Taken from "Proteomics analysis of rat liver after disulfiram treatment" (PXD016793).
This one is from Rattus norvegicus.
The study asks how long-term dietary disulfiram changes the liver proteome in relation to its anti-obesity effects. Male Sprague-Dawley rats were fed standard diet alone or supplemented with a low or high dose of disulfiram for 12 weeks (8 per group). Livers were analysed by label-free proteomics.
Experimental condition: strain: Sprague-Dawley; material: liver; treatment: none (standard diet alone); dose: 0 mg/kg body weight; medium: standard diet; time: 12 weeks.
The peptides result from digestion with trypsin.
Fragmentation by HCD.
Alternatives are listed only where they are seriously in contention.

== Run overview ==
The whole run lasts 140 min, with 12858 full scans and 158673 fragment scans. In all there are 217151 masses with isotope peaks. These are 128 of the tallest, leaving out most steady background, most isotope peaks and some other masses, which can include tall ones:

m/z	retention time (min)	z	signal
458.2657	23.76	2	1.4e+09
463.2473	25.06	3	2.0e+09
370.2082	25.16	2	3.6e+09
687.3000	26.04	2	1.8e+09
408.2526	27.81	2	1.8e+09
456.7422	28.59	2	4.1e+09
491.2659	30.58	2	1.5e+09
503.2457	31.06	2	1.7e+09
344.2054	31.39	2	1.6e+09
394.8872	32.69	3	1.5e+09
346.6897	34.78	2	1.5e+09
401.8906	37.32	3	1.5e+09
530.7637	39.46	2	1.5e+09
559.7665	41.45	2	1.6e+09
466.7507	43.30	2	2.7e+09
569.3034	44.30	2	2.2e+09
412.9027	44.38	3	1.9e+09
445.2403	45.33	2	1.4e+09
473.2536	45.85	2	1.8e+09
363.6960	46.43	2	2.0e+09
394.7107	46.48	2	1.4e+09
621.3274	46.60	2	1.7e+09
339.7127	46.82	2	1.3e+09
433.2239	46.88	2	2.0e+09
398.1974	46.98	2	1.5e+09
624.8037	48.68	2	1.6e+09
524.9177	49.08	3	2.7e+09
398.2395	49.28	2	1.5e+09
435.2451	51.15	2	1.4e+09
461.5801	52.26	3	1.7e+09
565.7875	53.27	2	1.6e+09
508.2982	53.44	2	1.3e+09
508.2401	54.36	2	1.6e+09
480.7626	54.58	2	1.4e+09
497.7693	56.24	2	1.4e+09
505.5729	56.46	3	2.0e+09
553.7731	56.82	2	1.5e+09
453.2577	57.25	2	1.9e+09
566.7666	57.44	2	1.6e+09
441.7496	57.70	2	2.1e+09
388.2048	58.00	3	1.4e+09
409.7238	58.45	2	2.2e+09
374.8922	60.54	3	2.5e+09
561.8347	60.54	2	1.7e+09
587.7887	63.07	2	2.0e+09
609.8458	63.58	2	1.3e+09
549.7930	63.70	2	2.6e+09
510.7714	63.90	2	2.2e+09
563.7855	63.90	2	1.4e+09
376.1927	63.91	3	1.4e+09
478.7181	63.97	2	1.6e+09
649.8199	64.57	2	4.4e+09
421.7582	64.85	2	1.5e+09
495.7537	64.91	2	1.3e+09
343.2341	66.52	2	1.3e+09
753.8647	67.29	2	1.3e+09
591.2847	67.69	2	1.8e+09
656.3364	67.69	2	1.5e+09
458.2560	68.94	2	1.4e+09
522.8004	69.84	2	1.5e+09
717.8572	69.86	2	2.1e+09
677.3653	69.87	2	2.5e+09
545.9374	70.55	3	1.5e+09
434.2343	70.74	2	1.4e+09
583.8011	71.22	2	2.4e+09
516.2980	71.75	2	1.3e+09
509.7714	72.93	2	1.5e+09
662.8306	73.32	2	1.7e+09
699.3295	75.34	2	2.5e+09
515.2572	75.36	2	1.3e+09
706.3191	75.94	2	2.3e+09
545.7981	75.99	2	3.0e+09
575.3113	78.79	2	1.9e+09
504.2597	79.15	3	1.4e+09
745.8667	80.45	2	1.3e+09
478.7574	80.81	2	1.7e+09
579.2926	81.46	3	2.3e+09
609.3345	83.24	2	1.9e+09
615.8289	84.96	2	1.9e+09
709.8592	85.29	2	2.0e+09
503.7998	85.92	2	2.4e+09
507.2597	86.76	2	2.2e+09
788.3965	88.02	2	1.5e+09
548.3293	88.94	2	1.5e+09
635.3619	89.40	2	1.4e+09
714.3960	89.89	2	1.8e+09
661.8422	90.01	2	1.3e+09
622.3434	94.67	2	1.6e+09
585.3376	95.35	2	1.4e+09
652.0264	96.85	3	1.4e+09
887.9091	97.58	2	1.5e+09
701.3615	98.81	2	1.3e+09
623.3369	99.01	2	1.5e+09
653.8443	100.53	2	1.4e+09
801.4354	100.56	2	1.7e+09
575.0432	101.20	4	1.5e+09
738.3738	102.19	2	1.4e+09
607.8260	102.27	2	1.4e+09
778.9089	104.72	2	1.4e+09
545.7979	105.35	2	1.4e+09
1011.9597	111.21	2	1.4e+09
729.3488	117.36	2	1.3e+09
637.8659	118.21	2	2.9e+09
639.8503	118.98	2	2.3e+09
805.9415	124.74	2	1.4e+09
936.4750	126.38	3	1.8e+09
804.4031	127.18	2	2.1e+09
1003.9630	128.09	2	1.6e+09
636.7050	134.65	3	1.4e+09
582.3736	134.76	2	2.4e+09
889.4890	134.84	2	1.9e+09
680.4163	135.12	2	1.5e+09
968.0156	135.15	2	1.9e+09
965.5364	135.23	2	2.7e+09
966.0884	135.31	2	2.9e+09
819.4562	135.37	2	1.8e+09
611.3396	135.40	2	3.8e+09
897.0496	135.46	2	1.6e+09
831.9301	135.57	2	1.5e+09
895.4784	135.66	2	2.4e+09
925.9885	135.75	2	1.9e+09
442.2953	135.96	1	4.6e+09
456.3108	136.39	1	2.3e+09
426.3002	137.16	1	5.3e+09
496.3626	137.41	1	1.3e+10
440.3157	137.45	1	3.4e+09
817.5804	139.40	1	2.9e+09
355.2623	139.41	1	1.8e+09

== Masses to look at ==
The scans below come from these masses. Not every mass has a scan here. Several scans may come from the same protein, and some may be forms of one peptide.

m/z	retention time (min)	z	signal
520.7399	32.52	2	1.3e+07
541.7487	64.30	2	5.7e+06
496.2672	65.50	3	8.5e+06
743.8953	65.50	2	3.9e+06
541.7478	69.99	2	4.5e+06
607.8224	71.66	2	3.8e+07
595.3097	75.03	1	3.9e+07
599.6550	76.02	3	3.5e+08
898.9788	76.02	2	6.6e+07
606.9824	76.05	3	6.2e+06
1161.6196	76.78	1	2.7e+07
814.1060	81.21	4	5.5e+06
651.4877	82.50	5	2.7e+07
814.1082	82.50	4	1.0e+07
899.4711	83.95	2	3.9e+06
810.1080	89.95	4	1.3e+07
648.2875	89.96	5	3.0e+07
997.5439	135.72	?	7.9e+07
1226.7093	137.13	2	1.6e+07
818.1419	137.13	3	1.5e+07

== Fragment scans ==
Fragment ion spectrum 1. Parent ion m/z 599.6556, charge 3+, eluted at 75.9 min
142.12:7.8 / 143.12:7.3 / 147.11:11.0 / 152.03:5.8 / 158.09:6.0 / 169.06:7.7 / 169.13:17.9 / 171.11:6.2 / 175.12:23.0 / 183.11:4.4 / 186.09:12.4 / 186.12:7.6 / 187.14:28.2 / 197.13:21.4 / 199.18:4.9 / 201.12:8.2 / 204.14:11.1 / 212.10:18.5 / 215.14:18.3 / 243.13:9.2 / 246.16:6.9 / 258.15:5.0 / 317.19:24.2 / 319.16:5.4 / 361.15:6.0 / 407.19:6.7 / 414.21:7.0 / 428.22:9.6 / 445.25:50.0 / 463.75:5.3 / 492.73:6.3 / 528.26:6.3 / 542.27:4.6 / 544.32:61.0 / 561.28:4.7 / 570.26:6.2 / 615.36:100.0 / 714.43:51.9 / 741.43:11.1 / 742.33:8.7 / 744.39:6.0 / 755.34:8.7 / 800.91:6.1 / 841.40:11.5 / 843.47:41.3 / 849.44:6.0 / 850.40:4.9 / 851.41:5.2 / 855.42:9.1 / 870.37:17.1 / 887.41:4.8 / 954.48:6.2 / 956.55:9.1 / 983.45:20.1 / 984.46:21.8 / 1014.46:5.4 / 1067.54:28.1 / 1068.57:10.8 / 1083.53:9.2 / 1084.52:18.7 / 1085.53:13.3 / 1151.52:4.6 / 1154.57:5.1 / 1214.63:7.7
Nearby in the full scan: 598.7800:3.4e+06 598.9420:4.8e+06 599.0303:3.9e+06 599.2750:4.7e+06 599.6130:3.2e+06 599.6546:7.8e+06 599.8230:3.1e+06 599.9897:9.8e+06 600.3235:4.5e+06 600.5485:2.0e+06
Match: VPNSGKEEIEVAVQAAR (99%)
Fragment assignments:
- 175.12: y1
- 246.16: y2
- 317.19: y3
- 445.25: y4
- 544.32: y5
- 615.36: y6
- 714.43: y7
- 843.47: y8
- 956.55: y9
- 1214.63: y11
- 800.91: y15++
- 849.44: y16++
- 197.13: b2
- 841.40: b8
- 954.48: b9
- 1083.53: b10
- 542.27: b10++
- 158.09: y1-NH3
- 1068.57: y10-NH3
- 169.13: a2
- 143.12: internal VA-CO
- 171.11: internal VA
- 186.12: internal GK
- 212.10: internal PN
- 215.14: internal EI-CO
- 243.13: internal EI
- 258.15: internal KE

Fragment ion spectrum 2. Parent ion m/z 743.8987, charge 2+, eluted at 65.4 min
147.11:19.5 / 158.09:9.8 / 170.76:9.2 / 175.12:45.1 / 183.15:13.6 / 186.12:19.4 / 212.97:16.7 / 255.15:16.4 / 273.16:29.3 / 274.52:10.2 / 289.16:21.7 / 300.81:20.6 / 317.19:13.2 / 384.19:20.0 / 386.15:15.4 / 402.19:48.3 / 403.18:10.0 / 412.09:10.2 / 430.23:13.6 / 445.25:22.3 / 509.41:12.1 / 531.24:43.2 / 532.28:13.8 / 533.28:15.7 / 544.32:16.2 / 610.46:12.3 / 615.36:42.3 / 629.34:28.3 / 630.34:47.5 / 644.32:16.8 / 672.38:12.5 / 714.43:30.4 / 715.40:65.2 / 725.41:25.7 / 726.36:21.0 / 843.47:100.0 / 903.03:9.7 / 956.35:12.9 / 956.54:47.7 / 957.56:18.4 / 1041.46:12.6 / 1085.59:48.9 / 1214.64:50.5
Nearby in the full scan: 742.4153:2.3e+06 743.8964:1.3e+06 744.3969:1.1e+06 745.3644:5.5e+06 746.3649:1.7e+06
Against scan 1, this peptide measures about 310.16 Da lighter. The peaks in common include scan 1's y3, y4, y5, y6, y7, y8, y9 and y11. Shifted by that mass: that scan's b8 to 531.24 (b5 here), b9 to 644.32 (b6 here).
Match: SGKEEIEVAVQAAR (99%)
Fragment assignments:
- 175.12: y1
- 317.19: y3
- 445.25: y4
- 544.32: y5
- 615.36: y6
- 714.43: y7
- 843.47: y8
- 956.54: y9
- 1085.59: y10
- 1214.64: y11
- 273.16: b3
- 402.19: b4
- 531.24: b5
- 644.32: b6
- 158.09: y1-NH3
- 255.15: b3-H2O
- 384.19: b4-H2O
- 186.12: internal GK

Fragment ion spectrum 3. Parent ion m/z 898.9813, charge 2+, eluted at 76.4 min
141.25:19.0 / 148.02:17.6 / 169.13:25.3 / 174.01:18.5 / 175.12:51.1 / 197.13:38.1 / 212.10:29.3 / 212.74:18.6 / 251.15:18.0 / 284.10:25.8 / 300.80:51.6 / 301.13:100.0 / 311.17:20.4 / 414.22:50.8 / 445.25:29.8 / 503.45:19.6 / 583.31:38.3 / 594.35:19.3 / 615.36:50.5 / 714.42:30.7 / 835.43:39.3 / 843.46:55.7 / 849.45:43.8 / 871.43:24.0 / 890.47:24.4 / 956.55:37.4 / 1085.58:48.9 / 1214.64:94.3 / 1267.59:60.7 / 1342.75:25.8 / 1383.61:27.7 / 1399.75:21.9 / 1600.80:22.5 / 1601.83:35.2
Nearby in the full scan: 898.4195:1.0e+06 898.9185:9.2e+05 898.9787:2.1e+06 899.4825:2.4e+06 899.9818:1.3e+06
The same neutral mass as scan 1, at another charge. Shared peaks include that scan's y1, y4, y6, y7, y8, y9, y11 and y16++.
Match: VPNSGKEEIEVAVQAAR (99%)
Fragment assignments:
- 175.12: y1
- 445.25: y4
- 615.36: y6
- 714.42: y7
- 843.46: y8
- 956.55: y9
- 1085.58: y10
- 1214.64: y11
- 1342.75: y12
- 1399.75: y13
- 1600.80: y15
- 849.45: y16++
- 197.13: b2
- 311.17: b3
- 583.31: b6
- 169.13: a2
- 890.47: precursor-NH3++
- 212.10: internal PN

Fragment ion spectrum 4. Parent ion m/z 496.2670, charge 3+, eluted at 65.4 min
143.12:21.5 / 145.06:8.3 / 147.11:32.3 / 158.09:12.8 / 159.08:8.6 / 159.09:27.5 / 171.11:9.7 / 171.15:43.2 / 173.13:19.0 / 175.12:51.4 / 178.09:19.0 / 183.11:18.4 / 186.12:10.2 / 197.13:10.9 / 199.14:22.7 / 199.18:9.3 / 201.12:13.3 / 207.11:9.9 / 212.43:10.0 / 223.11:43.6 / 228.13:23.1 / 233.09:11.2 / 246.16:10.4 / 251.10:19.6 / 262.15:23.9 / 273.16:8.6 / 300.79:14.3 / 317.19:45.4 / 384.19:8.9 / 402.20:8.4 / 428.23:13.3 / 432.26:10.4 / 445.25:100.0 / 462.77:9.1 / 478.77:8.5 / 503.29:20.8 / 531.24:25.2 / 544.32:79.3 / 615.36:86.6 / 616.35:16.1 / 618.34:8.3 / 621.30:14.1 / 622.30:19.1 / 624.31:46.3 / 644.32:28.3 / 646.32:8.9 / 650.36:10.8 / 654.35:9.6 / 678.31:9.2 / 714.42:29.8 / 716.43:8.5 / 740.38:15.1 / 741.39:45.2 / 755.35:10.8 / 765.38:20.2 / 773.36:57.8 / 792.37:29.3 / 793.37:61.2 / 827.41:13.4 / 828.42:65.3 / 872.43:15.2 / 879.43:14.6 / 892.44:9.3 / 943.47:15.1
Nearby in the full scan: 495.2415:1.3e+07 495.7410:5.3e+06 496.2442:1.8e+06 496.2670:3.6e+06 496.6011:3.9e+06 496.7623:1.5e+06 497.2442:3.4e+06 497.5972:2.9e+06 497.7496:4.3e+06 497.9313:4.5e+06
The same neutral mass as scan 2, in a different charge state and at about the same time. The peaks in common include scan 2's b5, b6, y1, y3, y4, y5, y6 and y7.
Match: SGKEEIEVAVQAAR (99%)
Fragment assignments:
- 175.12: y1
- 246.16: y2
- 317.19: y3
- 445.25: y4
- 544.32: y5
- 615.36: y6
- 714.42: y7
- 145.06: b2
- 273.16: b3
- 402.20: b4
- 531.24: b5
- 644.32: b6
- 773.36: b7
- 872.43: b8
- 943.47: b9
- 158.09: y1-NH3
- 428.23: y4-NH3
- 384.19: b4-H2O
- 755.35: b7-H2O
- 143.12: internal VA-CO
- 171.11: internal VA
- 186.12: internal GK
- 228.13: internal VQ

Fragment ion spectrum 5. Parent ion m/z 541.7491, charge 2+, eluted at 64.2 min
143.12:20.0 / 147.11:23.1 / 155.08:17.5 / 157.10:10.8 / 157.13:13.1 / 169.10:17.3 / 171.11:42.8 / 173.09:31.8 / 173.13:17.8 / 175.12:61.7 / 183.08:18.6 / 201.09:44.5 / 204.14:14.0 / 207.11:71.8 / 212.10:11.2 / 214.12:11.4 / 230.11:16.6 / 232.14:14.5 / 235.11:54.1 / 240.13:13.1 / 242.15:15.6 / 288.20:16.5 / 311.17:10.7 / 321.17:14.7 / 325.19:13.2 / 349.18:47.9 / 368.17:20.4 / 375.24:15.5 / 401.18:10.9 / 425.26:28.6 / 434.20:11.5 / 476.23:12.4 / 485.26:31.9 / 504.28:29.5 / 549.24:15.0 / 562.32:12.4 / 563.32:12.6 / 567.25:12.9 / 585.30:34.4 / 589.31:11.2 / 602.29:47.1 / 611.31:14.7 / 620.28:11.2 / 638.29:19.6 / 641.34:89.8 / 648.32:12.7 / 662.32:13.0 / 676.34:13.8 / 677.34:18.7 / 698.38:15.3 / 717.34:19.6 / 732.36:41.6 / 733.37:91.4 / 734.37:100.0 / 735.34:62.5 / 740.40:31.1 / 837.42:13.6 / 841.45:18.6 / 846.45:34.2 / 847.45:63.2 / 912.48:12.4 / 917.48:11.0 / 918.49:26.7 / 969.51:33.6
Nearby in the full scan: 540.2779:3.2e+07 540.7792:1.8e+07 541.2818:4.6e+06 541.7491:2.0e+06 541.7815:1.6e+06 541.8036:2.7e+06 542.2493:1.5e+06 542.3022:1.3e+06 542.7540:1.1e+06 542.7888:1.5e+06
Match: EAFPAW(+31.99)SSR (90%)
Fragment assignments:
- 175.12: y1
- 349.18: y3
- 567.25: y4
- 638.29: y5
- 735.34: y6
- 368.17: y6++
- 201.09: b2
- 549.24: y4-H2O
- 620.28: y5-H2O
- 717.34: y6-H2O
- 183.08: b2-H2O
- 173.09: a2

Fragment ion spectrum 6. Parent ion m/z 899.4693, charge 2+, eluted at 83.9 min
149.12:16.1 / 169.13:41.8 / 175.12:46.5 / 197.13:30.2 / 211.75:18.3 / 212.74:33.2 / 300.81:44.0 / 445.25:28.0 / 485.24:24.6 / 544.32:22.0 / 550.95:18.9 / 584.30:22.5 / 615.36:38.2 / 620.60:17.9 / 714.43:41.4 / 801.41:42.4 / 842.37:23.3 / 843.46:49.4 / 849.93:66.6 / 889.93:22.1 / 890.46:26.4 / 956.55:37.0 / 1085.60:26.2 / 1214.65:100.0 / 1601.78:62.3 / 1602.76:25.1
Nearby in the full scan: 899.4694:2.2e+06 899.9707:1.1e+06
Relative to scan 3, this peptide measures about 0.98 Da heavier. Shared peaks include that scan's y1, y4, y6, y7, y8, y9, y10 and y11. Shifted by that mass, divided by the ion's charge: that scan's b6 to 584.30, y16++ to 849.93.
Match: VPN(+0.98)SGKEEIEVAVQAAR (85%)
Fragment assignments:
- 175.12: y1
- 445.25: y4
- 544.32: y5
- 615.36: y6
- 714.43: y7
- 843.46: y8
- 956.55: y9
- 1085.60: y10
- 1214.65: y11
- 801.41: y15++
- 849.93: y16++
- 197.13: b2
- 584.30: b6
- 169.13: a2
- 890.46: precursor-H2O++
- 485.24: internal PN(+0.98)SGK

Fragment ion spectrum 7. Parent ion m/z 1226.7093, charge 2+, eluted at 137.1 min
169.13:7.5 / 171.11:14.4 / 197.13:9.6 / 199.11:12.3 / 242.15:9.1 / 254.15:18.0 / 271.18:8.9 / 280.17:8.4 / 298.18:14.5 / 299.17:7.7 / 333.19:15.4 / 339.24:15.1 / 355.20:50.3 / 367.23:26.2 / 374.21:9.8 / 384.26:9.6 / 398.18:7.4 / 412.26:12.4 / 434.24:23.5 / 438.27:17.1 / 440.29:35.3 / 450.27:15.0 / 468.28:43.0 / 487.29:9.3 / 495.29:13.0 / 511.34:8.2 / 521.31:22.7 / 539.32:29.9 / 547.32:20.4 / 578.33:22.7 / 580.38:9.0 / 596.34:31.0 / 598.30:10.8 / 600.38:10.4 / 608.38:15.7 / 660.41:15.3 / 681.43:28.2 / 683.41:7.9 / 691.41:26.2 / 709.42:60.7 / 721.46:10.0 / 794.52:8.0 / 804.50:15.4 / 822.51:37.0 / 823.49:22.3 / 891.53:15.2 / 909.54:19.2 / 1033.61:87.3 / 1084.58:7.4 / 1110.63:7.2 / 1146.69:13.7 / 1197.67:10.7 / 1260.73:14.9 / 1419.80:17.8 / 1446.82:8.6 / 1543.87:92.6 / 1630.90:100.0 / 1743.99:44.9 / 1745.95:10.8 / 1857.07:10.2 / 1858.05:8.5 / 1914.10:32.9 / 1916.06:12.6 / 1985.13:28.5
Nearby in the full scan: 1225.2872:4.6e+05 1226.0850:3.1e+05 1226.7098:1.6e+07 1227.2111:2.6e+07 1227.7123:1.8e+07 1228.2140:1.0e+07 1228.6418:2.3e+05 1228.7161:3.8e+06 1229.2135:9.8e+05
Match: TPVGIAGLISPWNLPLYLLTWK (99%)
Fragment assignments:
- 333.19: y2
- 434.24: y3
- 547.32: y4
- 660.41: y5
- 1033.61: y8
- 1146.69: y9
- 1260.73: y10
- 1446.82: y11
- 1543.87: y12
- 1630.90: y13
- 1743.99: y14
- 1857.07: y15
- 1914.10: y16
- 1985.13: y17
- 199.11: b2
- 298.18: b3
- 355.20: b4
- 468.28: b5
- 539.32: b6
- 596.34: b7
- 709.42: b8
- 822.51: b9
- 909.54: b10
- 1419.80: b14
- 280.17: b3-H2O
- 450.27: b5-H2O
- 521.31: b6-H2O
- 578.33: b7-H2O
- 691.41: b8-H2O
- 804.50: b9-H2O
- 891.53: b10-H2O
- 171.11: a2
- 440.29: a5
- 681.43: a8
- 169.13: internal PV-CO
- 197.13: internal PV
- 242.15: internal GIA
- 254.15: internal PVG
- 299.17: internal GIAG
- 367.23: internal PVGI
- 374.21: internal PLY
- 398.18: internal PWN
- 438.27: internal NLPL
- 487.29: internal LPLY
- 495.29: internal PVGIAG
- 600.38: internal PLYLL

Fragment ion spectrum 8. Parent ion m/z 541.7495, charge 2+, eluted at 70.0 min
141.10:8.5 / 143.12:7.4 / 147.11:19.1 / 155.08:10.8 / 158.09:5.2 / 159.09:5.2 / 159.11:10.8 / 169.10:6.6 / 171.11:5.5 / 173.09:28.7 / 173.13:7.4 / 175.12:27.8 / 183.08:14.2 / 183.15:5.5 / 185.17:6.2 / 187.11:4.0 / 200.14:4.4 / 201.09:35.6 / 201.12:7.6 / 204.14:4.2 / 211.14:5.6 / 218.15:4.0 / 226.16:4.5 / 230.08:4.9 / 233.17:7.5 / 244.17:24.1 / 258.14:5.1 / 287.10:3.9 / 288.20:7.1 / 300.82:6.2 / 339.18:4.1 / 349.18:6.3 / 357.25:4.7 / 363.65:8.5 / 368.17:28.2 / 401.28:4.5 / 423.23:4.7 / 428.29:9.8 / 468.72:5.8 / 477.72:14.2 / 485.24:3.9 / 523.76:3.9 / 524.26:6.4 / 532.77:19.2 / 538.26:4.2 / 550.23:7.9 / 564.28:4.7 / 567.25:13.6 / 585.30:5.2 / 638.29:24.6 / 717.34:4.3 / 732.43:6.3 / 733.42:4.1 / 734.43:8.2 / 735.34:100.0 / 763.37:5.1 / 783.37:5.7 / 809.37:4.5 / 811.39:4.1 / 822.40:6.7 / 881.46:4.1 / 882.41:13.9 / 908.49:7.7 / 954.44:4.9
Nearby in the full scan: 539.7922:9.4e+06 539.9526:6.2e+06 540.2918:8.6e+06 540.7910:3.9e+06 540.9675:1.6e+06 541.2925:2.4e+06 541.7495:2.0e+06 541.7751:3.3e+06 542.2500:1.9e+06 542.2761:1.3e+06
Same precursor as scan 5, but 6 min later. Shared peaks include scan 5's b2, y1, y3, y4, y5, y6 and y6++.
Match: EAFPAW(+31.99)SSR (90%)
Fragment assignments:
- 175.12: y1
- 349.18: y3
- 567.25: y4
- 638.29: y5
- 735.34: y6
- 368.17: y6++
- 882.41: y7
- 201.09: b2
- 158.09: y1-NH3
- 183.08: b2-H2O
- 173.09: a2
- 141.10: internal PA-CO
- 169.10: internal PA
- 159.09: W immonium

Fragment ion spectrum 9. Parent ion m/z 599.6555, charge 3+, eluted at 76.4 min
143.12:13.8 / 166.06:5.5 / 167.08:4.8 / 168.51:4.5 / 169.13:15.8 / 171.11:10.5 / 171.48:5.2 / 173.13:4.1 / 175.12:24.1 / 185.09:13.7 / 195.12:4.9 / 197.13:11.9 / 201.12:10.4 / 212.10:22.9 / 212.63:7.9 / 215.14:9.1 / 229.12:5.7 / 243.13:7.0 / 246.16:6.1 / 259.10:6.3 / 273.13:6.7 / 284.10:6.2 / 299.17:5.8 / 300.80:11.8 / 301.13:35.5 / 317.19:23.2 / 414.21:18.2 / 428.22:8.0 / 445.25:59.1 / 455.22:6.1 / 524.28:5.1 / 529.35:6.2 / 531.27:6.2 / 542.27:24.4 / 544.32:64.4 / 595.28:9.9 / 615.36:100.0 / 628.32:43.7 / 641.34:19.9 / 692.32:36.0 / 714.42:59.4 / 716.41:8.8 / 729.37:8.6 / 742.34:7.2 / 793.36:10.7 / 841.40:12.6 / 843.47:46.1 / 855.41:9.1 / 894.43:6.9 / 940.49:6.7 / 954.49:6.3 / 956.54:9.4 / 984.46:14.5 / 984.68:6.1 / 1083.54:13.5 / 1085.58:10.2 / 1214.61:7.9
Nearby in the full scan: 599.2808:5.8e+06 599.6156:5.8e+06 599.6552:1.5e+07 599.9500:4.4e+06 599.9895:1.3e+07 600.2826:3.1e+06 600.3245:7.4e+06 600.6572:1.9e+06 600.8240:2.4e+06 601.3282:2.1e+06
The same precursor as scan 1. Recurring here: scan 1's y2, y3, y4, y5, y6, y7, y8 and y9.
Match: VPNSGKEEIEVAVQAAR (99%)
Fragment assignments:
- 175.12: y1
- 246.16: y2
- 317.19: y3
- 445.25: y4
- 544.32: y5
- 615.36: y6
- 714.42: y7
- 843.47: y8
- 956.54: y9
- 1085.58: y10
- 197.13: b2
- 455.22: b5
- 841.40: b8
- 954.49: b9
- 1083.54: b10
- 542.27: b10++
- 169.13: a2
- 143.12: internal VA-CO
- 171.11: internal VA
- 201.12: internal EV-CO
- 212.10: internal PN
- 215.14: internal EI-CO
- 229.12: internal EV
- 243.13: internal EI
- 299.17: internal AVQ

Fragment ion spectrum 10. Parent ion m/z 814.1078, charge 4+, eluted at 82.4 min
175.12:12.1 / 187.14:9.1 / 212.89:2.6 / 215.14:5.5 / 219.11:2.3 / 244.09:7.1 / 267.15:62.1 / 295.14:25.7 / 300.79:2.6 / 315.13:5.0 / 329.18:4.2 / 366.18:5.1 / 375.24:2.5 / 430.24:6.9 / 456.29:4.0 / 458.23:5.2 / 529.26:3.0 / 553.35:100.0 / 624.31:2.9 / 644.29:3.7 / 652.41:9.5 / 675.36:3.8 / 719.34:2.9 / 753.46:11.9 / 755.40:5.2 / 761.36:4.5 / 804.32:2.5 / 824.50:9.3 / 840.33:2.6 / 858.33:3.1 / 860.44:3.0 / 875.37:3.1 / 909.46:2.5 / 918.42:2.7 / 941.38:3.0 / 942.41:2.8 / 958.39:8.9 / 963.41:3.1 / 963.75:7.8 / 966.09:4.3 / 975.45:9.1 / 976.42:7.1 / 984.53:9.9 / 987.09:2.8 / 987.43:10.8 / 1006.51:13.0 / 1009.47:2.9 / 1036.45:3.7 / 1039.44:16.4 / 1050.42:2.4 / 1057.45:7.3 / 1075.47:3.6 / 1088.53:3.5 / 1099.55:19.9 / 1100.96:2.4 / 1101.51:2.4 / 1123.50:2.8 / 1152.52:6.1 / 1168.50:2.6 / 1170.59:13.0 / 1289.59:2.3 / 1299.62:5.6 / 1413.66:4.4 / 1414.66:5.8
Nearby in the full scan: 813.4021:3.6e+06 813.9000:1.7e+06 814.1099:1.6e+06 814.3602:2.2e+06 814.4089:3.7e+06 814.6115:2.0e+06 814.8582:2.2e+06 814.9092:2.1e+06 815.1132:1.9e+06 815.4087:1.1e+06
Match: FFASSIQHHVSDC(+57.02)TEMSHLGC(+57.02)M(+15.99)HYTVR (90%)
Fragment assignments:
- 175.12: y1
- 375.24: y3
- 675.36: y5
- 1039.44: y8
- 1152.52: y9
- 1289.59: y10
- 1050.42: y17++
- 1168.50: y19++
- 963.41: y24+++
- 987.09: y25+++
- 295.14: b2
- 366.18: b3
- 918.42: y7-CH4SO
- 975.45: y8-CH4SO
- 1088.53: y9-CH4SO
- 267.15: a2
- 963.75: y24+++ M+1
Apparently also in the isolation window: TLNEADC(+57.02)ATVPPAIR/2 at m/z 814.41, with b2 215.14, b3 329.18, y4 456.29, b4 458.23, y5 553.35, b6 644.29, y6 652.41, y7 753.46, b7 804.32, y8 824.50, y9 984.53, b10 1075.47, y10 1099.55, y11 1170.59

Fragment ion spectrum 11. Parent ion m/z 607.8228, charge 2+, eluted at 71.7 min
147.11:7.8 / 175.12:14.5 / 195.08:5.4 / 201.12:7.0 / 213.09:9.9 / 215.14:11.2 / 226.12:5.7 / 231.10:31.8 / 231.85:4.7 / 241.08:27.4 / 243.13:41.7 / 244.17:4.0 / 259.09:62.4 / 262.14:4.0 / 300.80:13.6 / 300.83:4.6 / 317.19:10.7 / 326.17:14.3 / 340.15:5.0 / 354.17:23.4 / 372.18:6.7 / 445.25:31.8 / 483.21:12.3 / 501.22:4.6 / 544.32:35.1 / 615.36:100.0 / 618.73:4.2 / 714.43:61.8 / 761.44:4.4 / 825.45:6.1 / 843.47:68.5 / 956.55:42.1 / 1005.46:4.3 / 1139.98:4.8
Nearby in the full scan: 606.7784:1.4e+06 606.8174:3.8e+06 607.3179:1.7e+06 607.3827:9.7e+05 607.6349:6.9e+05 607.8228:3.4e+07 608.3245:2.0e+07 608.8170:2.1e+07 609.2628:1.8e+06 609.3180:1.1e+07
Relative to scan 4, the neutral mass is about 272.15 Da lighter. Recurring here: that scan's y1, y3, y4, y5, y6 and y7. Moved by the same mass: that scan's b5 to 259.09 (b2 here), b6 to 372.18 (b3 here), b7 to 501.22 (b4 here).
Match: EEIEVAVQAAR (99%)
Fragment assignments:
- 175.12: y1
- 317.19: y3
- 445.25: y4
- 544.32: y5
- 615.36: y6
- 714.43: y7
- 843.47: y8
- 956.55: y9
- 259.09: b2
- 372.18: b3
- 501.22: b4
- 825.45: y8-H2O
- 241.08: b2-H2O
- 354.17: b3-H2O
- 483.21: b4-H2O
- 231.10: a2
- 215.14: internal EI-CO
- 243.13: internal EI

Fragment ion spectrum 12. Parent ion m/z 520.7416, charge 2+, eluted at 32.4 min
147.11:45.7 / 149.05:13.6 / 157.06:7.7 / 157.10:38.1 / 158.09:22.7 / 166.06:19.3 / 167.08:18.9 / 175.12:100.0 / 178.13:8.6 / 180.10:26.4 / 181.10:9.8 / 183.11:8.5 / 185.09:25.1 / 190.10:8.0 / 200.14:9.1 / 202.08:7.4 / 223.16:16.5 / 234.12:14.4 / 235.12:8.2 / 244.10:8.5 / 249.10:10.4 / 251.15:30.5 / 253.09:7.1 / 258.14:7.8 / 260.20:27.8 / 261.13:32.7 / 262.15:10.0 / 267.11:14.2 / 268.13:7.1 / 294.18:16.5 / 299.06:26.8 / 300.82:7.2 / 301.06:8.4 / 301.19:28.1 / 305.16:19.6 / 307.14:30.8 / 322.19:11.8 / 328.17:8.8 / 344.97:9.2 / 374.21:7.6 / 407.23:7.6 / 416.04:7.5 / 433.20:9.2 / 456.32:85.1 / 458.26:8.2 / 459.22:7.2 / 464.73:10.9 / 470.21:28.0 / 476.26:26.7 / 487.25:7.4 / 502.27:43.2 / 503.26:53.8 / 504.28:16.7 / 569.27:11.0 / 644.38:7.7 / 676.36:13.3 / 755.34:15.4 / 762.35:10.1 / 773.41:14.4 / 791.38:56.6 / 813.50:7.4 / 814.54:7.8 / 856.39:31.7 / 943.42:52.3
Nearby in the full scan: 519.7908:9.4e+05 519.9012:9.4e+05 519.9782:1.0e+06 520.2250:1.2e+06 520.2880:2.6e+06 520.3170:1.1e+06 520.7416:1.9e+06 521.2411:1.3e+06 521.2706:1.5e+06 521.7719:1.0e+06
Match: PSTGEVYC(+57.02)K (99%)
Fragment assignments:
- 147.11: y1
- 307.14: y2
- 470.21: y3
- 569.27: y4
- 755.34: y6
- 856.39: y7
- 943.42: y8
- 185.09: b2
- 167.08: b2-H2O
- 268.13: b3-H2O
- 157.10: a2
- 258.14: a3

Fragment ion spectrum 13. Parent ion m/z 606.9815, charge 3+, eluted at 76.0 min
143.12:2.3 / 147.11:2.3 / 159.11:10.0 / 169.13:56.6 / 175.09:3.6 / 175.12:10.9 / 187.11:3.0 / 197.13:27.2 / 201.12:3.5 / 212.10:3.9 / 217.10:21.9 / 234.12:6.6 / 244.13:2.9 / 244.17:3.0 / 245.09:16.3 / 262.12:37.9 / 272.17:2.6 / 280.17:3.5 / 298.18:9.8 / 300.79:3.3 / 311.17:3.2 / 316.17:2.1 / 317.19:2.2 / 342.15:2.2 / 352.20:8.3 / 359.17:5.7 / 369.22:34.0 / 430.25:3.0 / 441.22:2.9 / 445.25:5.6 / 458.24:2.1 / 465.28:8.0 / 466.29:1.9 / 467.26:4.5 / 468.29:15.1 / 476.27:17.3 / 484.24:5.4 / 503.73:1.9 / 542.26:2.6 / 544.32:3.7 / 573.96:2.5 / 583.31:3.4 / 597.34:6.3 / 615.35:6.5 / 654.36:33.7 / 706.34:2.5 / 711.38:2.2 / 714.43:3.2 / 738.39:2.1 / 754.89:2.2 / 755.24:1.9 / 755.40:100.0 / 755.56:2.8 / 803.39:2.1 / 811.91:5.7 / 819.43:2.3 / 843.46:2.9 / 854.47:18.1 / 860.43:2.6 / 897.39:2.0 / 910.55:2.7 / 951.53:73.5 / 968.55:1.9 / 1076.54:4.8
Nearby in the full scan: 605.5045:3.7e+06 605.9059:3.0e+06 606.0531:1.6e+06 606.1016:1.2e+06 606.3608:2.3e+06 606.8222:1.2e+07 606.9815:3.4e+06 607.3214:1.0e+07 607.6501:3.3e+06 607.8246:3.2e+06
Compared with scan 3, the neutral mass is about 21.97 Da heavier. Recurring here: scan 3's b2, b3, y1, y4, y6, y7 and y8. Moved by the same mass, divided by the ion's charge: scan 3's y16++ to 860.43.
Match: VPNSGKEEIEVAVQAAR, carrying a sodium ion in place of a proton (+21.982 Da) at an undetermined site (90%)
Fragment assignments:
- 175.12: y1
- 317.19: y3
- 445.25: y4
- 544.32: y5
- 615.35: y6
- 714.43: y7
- 843.46: y8
- 711.38: y13++
- 754.89: y14++
- 811.91: y15++
- 860.43: y16++
- 573.96: y16+++
- 197.13: b2
- 311.17: b3
- 803.39: y15-NH3++
- 359.17: b7-NH3++
- 169.13: a2

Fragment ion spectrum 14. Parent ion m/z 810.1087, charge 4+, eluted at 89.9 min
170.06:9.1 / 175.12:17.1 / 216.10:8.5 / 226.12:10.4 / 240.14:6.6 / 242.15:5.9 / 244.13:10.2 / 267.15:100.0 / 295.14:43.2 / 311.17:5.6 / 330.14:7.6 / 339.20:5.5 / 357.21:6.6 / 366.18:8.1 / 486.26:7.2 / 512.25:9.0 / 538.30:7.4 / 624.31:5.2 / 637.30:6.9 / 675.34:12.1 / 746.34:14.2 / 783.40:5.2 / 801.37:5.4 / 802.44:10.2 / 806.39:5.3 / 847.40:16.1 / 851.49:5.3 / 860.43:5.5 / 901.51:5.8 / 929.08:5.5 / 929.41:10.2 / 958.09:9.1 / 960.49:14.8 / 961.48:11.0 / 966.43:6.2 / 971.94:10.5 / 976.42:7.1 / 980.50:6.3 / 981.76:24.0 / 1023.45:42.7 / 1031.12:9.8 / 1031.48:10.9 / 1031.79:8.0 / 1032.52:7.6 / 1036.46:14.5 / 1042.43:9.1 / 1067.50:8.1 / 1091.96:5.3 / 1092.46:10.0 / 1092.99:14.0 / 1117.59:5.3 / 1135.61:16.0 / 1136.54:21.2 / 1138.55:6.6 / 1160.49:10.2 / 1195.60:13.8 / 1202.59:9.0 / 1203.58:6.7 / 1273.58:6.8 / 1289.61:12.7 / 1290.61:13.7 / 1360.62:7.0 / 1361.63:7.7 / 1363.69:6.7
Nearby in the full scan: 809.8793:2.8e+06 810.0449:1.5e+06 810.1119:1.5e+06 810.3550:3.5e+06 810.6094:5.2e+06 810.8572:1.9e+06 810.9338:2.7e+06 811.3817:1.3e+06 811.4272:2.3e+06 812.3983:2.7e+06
Compared with scan 10, the neutral mass is about 16.00 Da lighter. The peaks in common include scan 10's b2, b3 and y1. Moved by the same mass, divided by the ion's charge: scan 10's y8 to 1023.45, y9 to 1136.54, y10 to 1273.58, y17++ to 1042.43, y19++ to 1160.49.
Match: FFASSIQHHVSDC(+57.02)TEMSHLGC(+57.02)MHYTVR (99%)
Fragment assignments:
- 175.12: y1
- 538.30: y4
- 806.39: y6
- 966.43: y7
- 1023.45: y8
- 1136.54: y9
- 1273.58: y10
- 637.30: y10++
- 1360.62: y11
- 746.34: y12++
- 1042.43: y17++
- 1091.96: y18++
- 1160.49: y19++
- 929.08: y23+++
- 958.09: y24+++
- 981.76: y25+++
- 295.14: b2
- 366.18: b3
- 267.15: a2
- 242.15: internal IQ
- 929.41: y23+++ M+1
- 1092.46: y18++ M+1

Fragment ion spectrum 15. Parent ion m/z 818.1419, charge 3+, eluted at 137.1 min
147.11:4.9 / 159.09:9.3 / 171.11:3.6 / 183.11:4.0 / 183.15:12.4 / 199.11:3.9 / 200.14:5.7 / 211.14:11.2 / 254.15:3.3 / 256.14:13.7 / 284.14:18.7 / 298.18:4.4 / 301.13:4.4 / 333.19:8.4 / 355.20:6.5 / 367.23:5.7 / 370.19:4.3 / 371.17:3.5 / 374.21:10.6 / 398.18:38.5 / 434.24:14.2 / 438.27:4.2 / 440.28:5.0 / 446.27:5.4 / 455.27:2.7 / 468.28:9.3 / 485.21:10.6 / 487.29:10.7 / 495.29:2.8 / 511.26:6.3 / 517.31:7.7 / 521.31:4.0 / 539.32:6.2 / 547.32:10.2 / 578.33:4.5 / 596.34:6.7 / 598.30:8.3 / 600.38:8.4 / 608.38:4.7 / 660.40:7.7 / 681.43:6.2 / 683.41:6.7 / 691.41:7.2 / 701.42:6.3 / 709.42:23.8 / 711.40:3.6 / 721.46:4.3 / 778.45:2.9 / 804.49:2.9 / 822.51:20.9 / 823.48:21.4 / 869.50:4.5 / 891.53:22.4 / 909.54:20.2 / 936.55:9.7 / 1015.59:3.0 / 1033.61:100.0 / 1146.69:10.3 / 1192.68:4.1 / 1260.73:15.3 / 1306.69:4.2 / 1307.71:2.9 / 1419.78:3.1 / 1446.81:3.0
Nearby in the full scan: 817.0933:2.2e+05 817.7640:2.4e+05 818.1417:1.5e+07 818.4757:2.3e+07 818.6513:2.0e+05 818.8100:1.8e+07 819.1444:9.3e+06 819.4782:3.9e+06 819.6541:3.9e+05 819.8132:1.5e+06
Same neutral mass as scan 7, in a different charge state and at about the same time. Recurring here: that scan's y2, y3, y4, y5, y8, y9, y10 and y11.
Match: TPVGIAGLISPWNLPLYLLTWK (99%)
Fragment assignments:
- 147.11: y1
- 333.19: y2
- 434.24: y3
- 547.32: y4
- 660.40: y5
- 936.55: y7
- 1033.61: y8
- 517.31: y8++
- 1146.69: y9
- 1260.73: y10
- 1446.81: y11
- 199.11: b2
- 298.18: b3
- 355.20: b4
- 468.28: b5
- 539.32: b6
- 596.34: b7
- 709.42: b8
- 822.51: b9
- 909.54: b10
- 1419.78: b14
- 1015.59: y8-H2O
- 521.31: b6-H2O
- 578.33: b7-H2O
- 691.41: b8-H2O
- 804.49: b9-H2O
- 891.53: b10-H2O
- 171.11: a2
- 440.28: a5
- 681.43: a8
- 183.15: internal LP-CO
- 211.14: internal LP
- 254.15: internal PVG
- 256.14: internal PW-CO
- 284.14: internal PW
- 301.13: internal WN
- 367.23: internal PVGI
- 371.17: internal SPW
- 374.21: internal PLY
- 398.18: internal PWN
- 438.27: internal NLPL
- 485.21: internal SPWN
- 487.29: internal LPLY
- 495.29: internal PVGIAG
- 600.38: internal PLYLL
- 701.42: internal PLYLLT
- 159.09: W immonium

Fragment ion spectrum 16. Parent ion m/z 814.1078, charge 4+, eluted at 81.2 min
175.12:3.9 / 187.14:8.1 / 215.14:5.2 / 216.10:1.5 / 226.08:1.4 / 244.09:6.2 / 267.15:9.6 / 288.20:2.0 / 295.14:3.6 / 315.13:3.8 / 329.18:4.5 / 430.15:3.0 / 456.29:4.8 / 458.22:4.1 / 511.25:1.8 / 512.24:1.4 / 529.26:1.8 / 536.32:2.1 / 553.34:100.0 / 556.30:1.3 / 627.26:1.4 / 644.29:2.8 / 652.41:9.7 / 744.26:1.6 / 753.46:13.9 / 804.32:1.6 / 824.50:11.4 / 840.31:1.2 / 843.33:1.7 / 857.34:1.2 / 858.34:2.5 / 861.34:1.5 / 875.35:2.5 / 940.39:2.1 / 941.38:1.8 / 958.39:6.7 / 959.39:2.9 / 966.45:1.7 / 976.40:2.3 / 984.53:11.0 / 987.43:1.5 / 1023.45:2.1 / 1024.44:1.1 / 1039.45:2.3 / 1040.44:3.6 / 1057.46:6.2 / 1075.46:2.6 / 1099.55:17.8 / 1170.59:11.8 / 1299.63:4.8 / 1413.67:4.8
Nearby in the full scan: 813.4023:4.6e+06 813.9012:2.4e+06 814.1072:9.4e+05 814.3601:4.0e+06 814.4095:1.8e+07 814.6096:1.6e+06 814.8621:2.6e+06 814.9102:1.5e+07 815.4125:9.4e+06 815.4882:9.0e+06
Match: FFASSIQHHVSDC(+57.02)TEM(+15.99)SHLGC(+57.02)MHYTVR (35%) / FFASSIQHHVSDC(+57.02)TEMSHLGC(+57.02)M(+15.99)HYTVR (25%)
The site of the modification is ambiguous.
Fragment assignments under the best match:
- 175.12: y1
- 1023.45: y8
- 512.24: y8++
- 295.14: b2
- 329.18: y5-H2O++
- 940.39: y15-H2O++
- 267.15: a2
Apparently also in the isolation window: TLNEADC(+57.02)ATVPPAIR/2 at m/z 814.41, with b2 215.14, y2 288.20, y4 456.29, b4 458.22, b5 529.26, y5 553.34, b6 644.29, y6 652.41, y7 753.46, b7 804.32, y8 824.50, b8 875.35, b9 976.40, y9 984.53, y10 1099.55, y11 1170.59, y12 1299.63, y13 1413.67

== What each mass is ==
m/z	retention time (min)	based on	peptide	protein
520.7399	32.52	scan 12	PSTGEVYC(+57.02)K	Aldh8a1
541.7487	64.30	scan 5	EAFPAW(+31.99)SSR	Aldh8a1
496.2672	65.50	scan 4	SGKEEIEVAVQAAR	Aldh8a1
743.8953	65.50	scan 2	SGKEEIEVAVQAAR	Aldh8a1
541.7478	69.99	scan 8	EAFPAW(+31.99)SSR	Aldh8a1
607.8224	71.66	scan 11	EEIEVAVQAAR	Aldh8a1
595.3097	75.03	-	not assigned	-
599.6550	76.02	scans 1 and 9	VPNSGKEEIEVAVQAAR	Aldh8a1
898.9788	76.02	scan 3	VPNSGKEEIEVAVQAAR	Aldh8a1
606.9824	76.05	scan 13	VPNSGKEEIEVAVQAAR with a sodium ion in place of a proton (+21.982 Da); the site is not settled	Aldh8a1
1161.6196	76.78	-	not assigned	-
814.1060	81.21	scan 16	FFASSIQHHVSDC(+57.02)TEM(+15.99)SHLGC(+57.02)MHYTVR (only a guess)	Aldh8a1, if the peptide is right
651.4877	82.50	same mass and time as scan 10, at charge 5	FFASSIQHHVSDC(+57.02)TEMSHLGC(+57.02)M(+15.99)HYTVR	Aldh8a1
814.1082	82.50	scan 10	FFASSIQHHVSDC(+57.02)TEMSHLGC(+57.02)M(+15.99)HYTVR	Aldh8a1
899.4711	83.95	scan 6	VPN(+0.98)SGKEEIEVAVQAAR	Aldh8a1
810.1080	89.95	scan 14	FFASSIQHHVSDC(+57.02)TEMSHLGC(+57.02)MHYTVR	Aldh8a1
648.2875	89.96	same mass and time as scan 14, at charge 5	FFASSIQHHVSDC(+57.02)TEMSHLGC(+57.02)MHYTVR	Aldh8a1
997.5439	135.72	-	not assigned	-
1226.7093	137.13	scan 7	TPVGIAGLISPWNLPLYLLTWK	Aldh8a1
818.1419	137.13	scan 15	TPVGIAGLISPWNLPLYLLTWK	Aldh8a1

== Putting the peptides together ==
- Scans 1, 2, 3, 4, 5, 6, 7, 8, 9, 10, 11, 12, 13, 14 and 15: 7 peptides of 2-aminomuconic semialdehyde dehydrogenase (Aldh8a1, D3ZXY4). These scans cover residues 30-64 and 116-164 of its 487 residues. Scan 16 may belong here too.